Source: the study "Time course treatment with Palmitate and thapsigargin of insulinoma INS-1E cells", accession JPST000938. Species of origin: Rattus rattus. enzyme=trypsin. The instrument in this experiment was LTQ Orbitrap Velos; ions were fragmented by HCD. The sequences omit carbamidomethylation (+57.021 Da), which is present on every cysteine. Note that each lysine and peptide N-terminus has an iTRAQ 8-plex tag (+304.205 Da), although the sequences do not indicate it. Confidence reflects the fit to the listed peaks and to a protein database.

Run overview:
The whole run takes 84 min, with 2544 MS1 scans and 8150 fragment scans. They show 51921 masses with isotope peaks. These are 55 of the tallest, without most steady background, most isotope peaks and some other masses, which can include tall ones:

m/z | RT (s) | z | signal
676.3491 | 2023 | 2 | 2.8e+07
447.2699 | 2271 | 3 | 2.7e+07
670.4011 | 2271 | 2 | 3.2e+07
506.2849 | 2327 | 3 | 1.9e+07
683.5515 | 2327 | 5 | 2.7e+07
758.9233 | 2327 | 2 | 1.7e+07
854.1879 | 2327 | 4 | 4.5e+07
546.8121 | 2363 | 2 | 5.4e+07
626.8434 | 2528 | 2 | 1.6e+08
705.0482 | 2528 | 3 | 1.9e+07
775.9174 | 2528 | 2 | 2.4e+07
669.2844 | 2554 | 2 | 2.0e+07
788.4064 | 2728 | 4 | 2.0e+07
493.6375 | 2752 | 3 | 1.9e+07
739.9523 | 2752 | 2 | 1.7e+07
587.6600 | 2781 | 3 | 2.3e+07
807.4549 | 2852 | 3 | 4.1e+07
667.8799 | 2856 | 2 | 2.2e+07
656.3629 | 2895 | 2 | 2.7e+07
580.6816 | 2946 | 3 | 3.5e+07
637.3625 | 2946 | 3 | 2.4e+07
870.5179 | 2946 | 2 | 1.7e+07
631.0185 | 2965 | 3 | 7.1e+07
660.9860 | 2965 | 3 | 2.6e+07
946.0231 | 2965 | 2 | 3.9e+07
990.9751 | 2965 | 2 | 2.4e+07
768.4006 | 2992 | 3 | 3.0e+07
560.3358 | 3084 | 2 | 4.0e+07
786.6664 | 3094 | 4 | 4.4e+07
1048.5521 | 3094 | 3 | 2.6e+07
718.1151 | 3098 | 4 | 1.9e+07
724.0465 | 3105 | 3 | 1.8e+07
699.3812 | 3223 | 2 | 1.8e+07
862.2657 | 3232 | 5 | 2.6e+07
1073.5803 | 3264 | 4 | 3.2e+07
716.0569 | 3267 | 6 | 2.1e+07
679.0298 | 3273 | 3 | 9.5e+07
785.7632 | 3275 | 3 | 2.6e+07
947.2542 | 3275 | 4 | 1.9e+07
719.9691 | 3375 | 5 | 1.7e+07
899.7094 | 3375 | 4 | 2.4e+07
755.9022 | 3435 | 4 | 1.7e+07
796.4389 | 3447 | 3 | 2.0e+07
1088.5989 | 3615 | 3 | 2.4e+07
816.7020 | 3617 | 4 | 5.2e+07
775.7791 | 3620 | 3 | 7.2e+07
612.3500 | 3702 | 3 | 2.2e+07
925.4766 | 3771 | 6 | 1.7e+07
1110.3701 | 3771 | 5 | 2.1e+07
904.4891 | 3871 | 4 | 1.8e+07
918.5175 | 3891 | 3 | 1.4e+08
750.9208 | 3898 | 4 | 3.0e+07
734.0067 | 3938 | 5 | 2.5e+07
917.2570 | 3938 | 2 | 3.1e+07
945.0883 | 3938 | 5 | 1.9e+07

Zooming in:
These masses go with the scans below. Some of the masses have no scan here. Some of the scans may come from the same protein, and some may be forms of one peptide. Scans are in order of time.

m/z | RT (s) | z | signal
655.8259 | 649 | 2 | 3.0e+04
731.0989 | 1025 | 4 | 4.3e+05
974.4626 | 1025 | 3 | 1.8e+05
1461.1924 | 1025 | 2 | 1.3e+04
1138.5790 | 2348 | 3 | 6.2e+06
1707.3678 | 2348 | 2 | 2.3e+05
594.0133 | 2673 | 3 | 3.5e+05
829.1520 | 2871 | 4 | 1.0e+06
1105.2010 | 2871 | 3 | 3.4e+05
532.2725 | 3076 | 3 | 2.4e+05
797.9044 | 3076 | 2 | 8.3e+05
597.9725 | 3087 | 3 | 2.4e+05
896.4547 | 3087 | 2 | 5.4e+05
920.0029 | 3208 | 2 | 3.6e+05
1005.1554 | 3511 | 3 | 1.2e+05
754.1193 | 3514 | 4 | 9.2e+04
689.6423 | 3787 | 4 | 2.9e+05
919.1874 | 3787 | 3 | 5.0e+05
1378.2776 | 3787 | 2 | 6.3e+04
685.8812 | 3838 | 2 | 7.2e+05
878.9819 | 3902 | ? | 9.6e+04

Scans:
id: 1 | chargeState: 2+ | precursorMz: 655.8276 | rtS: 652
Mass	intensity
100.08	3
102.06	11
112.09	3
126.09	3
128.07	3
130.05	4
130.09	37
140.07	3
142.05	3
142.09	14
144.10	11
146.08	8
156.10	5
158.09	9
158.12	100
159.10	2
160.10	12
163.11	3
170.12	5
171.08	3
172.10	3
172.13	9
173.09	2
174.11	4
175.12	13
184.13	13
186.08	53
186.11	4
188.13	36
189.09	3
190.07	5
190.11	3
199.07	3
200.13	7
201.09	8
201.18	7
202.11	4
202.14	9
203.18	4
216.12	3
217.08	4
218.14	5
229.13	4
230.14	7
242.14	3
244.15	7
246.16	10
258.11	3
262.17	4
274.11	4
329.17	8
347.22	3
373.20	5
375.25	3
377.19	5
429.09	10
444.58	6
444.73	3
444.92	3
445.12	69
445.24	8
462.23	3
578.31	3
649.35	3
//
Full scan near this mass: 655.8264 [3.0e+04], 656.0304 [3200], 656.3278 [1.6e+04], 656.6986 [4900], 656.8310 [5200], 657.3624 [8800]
Rank 1: SGEAAESEAR [90%]
Fragment assignments:
y1+: 175.12
E immonium: 102.06
y2+: 246.16
y1-NH3+: 158.09
y2-NH3+: 229.13
b3+: 578.31
R-NH3 immonium: 112.09
b4+: 649.35
y4+: 462.23

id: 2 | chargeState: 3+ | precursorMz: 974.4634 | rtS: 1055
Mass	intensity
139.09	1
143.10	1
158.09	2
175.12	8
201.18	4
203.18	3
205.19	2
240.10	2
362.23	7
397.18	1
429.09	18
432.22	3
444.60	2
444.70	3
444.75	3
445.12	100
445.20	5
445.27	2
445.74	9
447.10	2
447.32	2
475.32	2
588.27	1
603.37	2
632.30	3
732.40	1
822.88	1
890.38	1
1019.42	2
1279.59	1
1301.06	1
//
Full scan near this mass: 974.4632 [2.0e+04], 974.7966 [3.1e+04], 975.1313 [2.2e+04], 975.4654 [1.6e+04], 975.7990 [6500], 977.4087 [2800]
Rank 1: GLQETQQERENEREEEAEQER [99%]
Fragment assignments:
y1+: 175.12
b1+: 362.23
y3+: 432.22
y5+: 632.30
y1-NH3+: 158.09
a2+: 447.32
b2+: 475.32
b3+: 603.37
y8+: 1019.42
b4+: 732.40
y9++: 588.27
y7+: 890.38

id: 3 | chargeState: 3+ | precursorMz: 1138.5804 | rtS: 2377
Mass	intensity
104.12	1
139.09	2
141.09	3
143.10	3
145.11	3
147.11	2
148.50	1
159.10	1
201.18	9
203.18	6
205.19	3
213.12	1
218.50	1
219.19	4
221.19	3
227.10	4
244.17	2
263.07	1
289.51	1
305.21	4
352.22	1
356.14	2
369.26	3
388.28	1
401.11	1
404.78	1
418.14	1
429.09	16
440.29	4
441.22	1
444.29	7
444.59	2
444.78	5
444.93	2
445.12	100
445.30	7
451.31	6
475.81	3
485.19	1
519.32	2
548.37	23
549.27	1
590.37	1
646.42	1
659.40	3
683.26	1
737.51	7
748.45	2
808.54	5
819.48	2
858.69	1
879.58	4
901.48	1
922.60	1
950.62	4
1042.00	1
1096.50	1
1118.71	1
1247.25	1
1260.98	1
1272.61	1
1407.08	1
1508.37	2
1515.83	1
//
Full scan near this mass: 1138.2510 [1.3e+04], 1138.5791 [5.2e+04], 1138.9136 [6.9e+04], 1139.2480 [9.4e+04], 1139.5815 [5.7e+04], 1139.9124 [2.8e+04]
Rank 1: KAAAPAPEEEM(+15.99)DECEQALAAEPK [90%]
Fragment assignments:
y2+: 548.37
b1+: 737.51
y1+: 451.31
b2+: 808.54
b3+: 879.58
b3++: 440.29
b4+: 950.62
whole tag: 305.21
b4++: 475.81
b1++: 369.26
y3-H2O+: 659.40
internal PEE: 356.14
y4+: 748.45
y5+: 819.48
b2++: 404.78
internal PEEE: 485.19
b6+: 1118.71
internal CEQ: 418.14

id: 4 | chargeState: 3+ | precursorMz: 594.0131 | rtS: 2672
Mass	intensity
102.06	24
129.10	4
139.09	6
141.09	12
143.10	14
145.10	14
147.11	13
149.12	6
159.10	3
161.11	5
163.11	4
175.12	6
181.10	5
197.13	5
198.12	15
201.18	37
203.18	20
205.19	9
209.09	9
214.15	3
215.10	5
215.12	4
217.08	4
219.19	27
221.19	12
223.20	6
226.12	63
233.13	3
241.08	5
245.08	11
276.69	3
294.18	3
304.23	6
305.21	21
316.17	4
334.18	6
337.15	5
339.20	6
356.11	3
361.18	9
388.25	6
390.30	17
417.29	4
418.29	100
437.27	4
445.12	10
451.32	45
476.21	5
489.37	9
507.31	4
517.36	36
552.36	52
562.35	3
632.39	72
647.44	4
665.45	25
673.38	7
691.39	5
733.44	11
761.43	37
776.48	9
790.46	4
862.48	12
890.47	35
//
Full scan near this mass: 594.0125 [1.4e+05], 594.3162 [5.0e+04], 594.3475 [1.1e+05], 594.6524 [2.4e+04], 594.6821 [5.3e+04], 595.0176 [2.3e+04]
Rank 1: LVDEEPQLTK [99%]
Fragment assignments:
b1+: 418.29
b3+: 632.39
internal PQ: 226.12
y2+: 552.36
y1+: 451.32
b4+: 761.43
b2+: 517.36
b5+: 890.47
y3+: 665.45
E immonium: 102.06
whole tag: 305.21
a1+: 390.30
internal PQ-CO: 198.12
a5+: 862.48
a4+: 733.44
internal DE: 245.08
y4-NH3+: 776.48
a2+: 489.37
internal PQL: 339.20
y4-H2O++: 388.25
internal VD: 215.10
internal DE-CO: 217.08
y3-H2O+: 647.44
y5-NH3++: 437.27
y2++: 276.69

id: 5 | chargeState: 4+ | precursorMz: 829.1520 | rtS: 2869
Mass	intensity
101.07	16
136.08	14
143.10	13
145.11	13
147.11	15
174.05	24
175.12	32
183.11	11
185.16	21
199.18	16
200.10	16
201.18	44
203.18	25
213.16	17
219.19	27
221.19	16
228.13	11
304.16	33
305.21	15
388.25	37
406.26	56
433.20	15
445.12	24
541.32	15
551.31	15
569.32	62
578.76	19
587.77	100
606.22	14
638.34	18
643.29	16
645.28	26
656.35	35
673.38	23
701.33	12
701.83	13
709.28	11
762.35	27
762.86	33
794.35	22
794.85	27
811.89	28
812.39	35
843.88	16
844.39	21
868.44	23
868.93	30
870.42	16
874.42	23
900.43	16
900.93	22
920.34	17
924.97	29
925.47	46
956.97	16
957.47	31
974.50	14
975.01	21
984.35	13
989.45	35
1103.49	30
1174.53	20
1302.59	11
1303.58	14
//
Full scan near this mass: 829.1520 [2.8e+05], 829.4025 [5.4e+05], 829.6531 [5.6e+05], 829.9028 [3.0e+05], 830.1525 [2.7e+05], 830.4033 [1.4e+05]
Rank 1: TYSW(+31.99)DNAQVILVGNKCDM(+15.99)EEER [90%]
Fragment assignments:
b2+: 569.32
b1+: 406.26
y13-CH4SO++ isotope: 925.47
b3+: 656.35
b5+: 989.45
y11-CH4SO++ isotope: 812.39
y10-CH4SO++ isotope: 762.86
y2+: 304.16
y1+: 175.12
y13++ isotope: 957.47
y12-CH4SO++ isotope: 868.93
b6+: 1103.49
y13-CH4SO++: 924.97
y11-CH4SO++: 811.89
y10-CH4SO++: 762.35
y10++ isotope: 794.85
y5-CH4SO+: 645.28
y12-CH4SO++: 868.44
b4+: 874.42
y12++ isotope: 900.93
y10++: 794.35
y11++ isotope: 844.39
b7+: 1174.53
y7-CH4SO+: 920.34
Q immonium: 101.07
y12++: 900.43
y13++: 956.97
y11++: 843.88
a2+: 541.32
b2-H2O+: 551.31
whole tag: 305.21
y3+: 433.20
Y immonium: 136.08
b8+ isotope: 1303.58
y7+: 984.35
b8+: 1302.59
y5+: 709.28

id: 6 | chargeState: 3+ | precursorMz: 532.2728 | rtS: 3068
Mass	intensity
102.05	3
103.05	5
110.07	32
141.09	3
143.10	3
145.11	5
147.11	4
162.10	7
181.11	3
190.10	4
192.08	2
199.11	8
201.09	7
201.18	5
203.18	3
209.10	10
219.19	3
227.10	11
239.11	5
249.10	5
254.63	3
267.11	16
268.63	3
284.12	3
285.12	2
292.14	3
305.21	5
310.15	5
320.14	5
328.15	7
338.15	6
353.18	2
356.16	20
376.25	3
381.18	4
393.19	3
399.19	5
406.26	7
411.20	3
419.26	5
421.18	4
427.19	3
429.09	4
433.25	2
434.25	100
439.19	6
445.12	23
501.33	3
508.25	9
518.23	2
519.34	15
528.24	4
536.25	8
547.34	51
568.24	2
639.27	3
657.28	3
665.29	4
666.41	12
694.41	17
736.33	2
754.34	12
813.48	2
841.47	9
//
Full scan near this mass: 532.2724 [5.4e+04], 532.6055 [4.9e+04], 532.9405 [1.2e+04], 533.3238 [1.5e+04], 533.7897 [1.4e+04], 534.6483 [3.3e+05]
Rank 1: ELFFPETAHEA [99%]
Fragment assignments:
b1+: 434.25
b2+: 547.34
H immonium: 110.07
y3+: 356.16
b3+: 694.41
internal HE: 267.11
a2+: 519.34
a3+: 666.41
y7+: 754.34
internal PE: 227.10
internal AH: 209.10
b4+: 841.47
internal PE-CO: 199.11
internal PETAH: 536.25
y2-H2O+: 201.09
internal PET: 328.15
a1+: 406.26
internal ETAH: 439.19
y3-H2O+: 338.15
y6-H2O++: 320.14
internal HE-CO: 239.11
internal HE-H2O: 249.10
internal TAH: 310.15
internal PETA: 399.19
whole tag: 305.21
internal PETAHE: 665.29
y5+: 528.24
internal TAH-H2O: 292.14
E immonium: 102.05
internal AH-CO: 181.11
y4+: 427.19
y6+: 657.28
y6-H2O+: 639.27
a4+: 813.48
y7-H2O+: 736.33

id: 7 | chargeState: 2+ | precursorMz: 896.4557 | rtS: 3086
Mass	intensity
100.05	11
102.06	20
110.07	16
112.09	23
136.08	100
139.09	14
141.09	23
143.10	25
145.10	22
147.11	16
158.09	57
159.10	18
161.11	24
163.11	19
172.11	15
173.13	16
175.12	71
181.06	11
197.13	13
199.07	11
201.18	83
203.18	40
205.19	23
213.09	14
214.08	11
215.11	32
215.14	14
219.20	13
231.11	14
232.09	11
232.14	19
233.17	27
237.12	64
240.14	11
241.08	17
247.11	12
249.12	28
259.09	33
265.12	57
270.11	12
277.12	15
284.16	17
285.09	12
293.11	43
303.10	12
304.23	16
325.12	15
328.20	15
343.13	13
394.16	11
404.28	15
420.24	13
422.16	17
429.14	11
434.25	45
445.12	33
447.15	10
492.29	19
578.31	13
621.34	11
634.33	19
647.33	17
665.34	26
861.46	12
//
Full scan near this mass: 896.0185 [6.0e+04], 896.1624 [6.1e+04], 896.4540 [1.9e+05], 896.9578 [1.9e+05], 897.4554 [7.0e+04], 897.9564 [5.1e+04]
Rank 1: ESGSLTYEEFLGR [99%]
Fragment assignments:
Y immonium: 136.08
y1+: 175.12
y1-NH3+: 158.09
b1+: 434.25
y2-NH3+: 215.11
b4+: 665.34
R-NH3 immonium: 112.09
E immonium: 102.06
y4+: 492.29
y2+: 232.14
b4-H2O+: 647.33
internal YEE: 422.16
y3-NH3+: 328.20
b3+: 578.31
b6-H2O+: 861.46
internal SGS: 232.09
internal SGS-H2O: 214.08
internal TYE: 394.16
y5+: 621.34

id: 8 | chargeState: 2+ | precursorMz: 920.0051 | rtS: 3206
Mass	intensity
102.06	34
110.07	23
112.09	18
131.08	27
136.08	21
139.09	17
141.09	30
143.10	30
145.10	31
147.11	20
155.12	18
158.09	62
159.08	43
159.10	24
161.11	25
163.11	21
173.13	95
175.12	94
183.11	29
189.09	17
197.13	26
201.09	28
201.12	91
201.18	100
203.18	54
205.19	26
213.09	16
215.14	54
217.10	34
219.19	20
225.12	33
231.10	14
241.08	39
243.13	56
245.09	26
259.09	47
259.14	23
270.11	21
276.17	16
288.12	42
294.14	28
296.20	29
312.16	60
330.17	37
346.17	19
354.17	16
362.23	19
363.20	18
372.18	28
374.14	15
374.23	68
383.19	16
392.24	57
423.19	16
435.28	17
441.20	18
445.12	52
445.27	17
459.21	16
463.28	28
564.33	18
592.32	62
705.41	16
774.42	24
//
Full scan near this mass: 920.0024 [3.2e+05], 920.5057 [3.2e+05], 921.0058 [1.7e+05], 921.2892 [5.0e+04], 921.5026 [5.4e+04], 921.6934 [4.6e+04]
Rank 1: SAELSLEELSISTR [99%]
Fragment assignments:
y1+: 175.12
y1-NH3+: 158.09
b3+: 592.32
internal ELS-H2O: 312.16
b1+: 392.24
internal ELS: 330.17
E immonium: 102.06
internal LEE: 372.18
b2+: 463.28
b5-H2O+: 774.42
y2-NH3+: 259.14
y3-NH3+: 346.17
R-NH3 immonium: 112.09
a3+: 564.33
y3+: 363.20
a2+: 435.28
b2-H2O+: 445.27
internal LEE-H2O: 354.17
internal SLEE: 459.21
b4+: 705.41
y2+: 276.17

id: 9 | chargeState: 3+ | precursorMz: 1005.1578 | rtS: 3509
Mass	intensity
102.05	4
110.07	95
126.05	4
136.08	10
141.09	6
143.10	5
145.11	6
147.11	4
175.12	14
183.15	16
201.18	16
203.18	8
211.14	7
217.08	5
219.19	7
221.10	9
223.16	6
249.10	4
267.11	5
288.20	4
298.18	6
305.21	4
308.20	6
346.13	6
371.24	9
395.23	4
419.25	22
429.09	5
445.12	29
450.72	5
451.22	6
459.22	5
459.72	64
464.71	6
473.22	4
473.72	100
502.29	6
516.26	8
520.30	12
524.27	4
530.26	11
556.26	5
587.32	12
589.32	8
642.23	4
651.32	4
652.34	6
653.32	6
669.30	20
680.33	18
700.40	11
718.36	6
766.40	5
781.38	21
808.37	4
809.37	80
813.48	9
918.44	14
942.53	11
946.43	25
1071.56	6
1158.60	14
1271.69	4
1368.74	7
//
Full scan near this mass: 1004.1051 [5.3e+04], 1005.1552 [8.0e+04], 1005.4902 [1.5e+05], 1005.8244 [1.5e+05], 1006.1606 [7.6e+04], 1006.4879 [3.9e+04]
Rank 1: NTCEHIYDFPPLSEELISEM(+15.99)IR [90%]
Fragment assignments:
b5++: 473.72
H immonium: 110.07
b4+: 809.37
b5+: 946.43
b1+: 419.25
a4+: 781.38
b8++: 669.30
b3+: 680.33
internal PL-CO: 183.15
y10-CH4SO+: 1158.60
a5+: 918.44
y1+: 175.12
y5-CH4SO+: 587.32
b2+: 520.30
y6-CH4SO+: 700.40
b6++: 530.26
y8-CH4SO+: 942.53
Y immonium: 136.08
y7-CH4SO+: 813.48
y3-CH4SO+: 371.24
internal PL: 211.14
y12-CH4SO+: 1368.74
internal SEE: 346.13
b5-H2O++: 464.71
internal PPLSEE: 653.32
internal PPL: 308.20
a3+: 652.34
internal PLS: 298.18
b2-H2O+: 502.29
y9-CH4SO+: 1071.56
internal EH: 267.11
internal SE: 217.08
internal PLSEE: 556.26
y2+: 288.20
whole tag: 305.21
internal PPLSE: 524.27
internal PPLS: 395.23
E immonium: 102.05
internal EH-H2O: 249.10
y11-CH4SO+: 1271.69
y5+: 651.32

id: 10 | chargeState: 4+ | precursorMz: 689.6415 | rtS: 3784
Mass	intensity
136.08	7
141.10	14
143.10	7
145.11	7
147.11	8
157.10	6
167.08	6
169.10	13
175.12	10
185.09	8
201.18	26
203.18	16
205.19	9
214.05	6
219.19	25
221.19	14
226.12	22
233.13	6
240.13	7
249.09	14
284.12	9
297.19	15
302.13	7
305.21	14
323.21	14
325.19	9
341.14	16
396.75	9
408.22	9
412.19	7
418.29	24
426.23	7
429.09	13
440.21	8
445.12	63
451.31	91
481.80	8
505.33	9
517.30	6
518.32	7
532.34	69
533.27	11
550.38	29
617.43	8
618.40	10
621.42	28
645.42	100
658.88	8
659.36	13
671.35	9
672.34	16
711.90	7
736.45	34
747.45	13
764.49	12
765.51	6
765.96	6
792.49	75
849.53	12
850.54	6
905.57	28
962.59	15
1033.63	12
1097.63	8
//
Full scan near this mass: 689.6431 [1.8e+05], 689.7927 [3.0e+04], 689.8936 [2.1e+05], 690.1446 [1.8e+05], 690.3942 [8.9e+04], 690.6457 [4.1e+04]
Rank 1: LNLFIGASVDPAGVTM(+15.99)IDAVK [99%]
Fragment assignments:
b3+: 645.42
y1+: 451.31
b4+: 792.49
b2+: 532.34
y4+: 736.45
y2+: 550.38
y3+: 621.42
b5+: 905.57
b1+: 418.29
internal PAG: 226.12
internal DPAG: 341.14
b6+: 962.59
internal PA-CO: 141.10
internal TM(+15.99): 249.09
whole tag: 305.21
internal PA: 169.10
b7+: 1033.63
a4+: 764.49
y5+: 849.53
internal DPA: 284.12
internal PAGV: 325.19
a3+: 617.43
internal SVD: 302.13
internal PAGVT: 426.23
internal GV: 157.10
a4+ isotope: 765.51
y5+ isotope: 850.54

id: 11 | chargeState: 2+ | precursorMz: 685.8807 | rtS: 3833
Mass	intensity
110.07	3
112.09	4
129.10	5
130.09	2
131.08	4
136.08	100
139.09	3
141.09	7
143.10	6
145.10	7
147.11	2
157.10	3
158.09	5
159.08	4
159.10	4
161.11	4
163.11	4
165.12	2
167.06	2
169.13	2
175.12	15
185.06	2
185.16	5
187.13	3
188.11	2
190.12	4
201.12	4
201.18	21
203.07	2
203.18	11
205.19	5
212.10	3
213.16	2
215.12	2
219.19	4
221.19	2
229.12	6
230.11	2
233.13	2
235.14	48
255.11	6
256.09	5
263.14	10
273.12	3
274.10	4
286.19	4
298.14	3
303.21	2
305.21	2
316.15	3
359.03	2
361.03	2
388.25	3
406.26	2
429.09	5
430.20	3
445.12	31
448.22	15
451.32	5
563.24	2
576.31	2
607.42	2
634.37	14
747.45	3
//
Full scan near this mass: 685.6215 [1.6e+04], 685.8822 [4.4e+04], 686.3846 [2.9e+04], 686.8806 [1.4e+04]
Rank 1: no peptide assigned

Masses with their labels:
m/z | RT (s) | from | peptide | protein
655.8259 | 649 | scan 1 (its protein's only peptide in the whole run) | SGEAAESEAR | Cbx4 (rests on one peptide)
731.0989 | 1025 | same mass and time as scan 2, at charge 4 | GLQETQQERENEREEEAEQER | Vgf
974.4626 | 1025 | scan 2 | GLQETQQERENEREEEAEQER | Vgf
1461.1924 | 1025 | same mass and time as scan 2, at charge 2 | GLQETQQERENEREEEAEQER | Vgf
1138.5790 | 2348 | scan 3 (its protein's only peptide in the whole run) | KAAAPAPEEEM(+15.99)DECEQALAAEPK | Eef1g (rests on one peptide)
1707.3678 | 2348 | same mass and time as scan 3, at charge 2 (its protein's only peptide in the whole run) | KAAAPAPEEEM(+15.99)DECEQALAAEPK | Eef1g (rests on one peptide)
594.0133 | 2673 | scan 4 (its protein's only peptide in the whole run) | LVDEEPQLTK | Abcf2 (rests on one peptide)
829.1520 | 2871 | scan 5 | TYSW(+31.99)DNAQVILVGNKCDM(+15.99)EEER | Rab3b
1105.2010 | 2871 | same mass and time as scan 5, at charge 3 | TYSW(+31.99)DNAQVILVGNKCDM(+15.99)EEER | Rab3b
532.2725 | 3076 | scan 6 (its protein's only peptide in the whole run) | ELFFPETAHEA | Pmm1 (rests on one peptide)
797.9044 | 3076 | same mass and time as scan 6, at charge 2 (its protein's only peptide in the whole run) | ELFFPETAHEA | Pmm1 (rests on one peptide)
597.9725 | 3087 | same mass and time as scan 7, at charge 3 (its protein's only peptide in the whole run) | ESGSLTYEEFLGR | Rnf141 (rests on one peptide)
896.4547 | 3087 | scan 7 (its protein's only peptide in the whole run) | ESGSLTYEEFLGR | Rnf141 (rests on one peptide)
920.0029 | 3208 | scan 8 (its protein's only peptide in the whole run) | SAELSLEELSISTR | Cabin1 (rests on one peptide)
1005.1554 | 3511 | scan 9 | NTCEHIYDFPPLSEELISEM(+15.99)IR | Unc119
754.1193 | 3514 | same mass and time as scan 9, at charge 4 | NTCEHIYDFPPLSEELISEM(+15.99)IR | Unc119
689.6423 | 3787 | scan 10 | LNLFIGASVDPAGVTM(+15.99)IDAVK | Ubr4
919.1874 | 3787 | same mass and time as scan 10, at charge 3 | LNLFIGASVDPAGVTM(+15.99)IDAVK | Ubr4
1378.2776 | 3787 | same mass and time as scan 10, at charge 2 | LNLFIGASVDPAGVTM(+15.99)IDAVK | Ubr4
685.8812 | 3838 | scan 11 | unlabelled | -
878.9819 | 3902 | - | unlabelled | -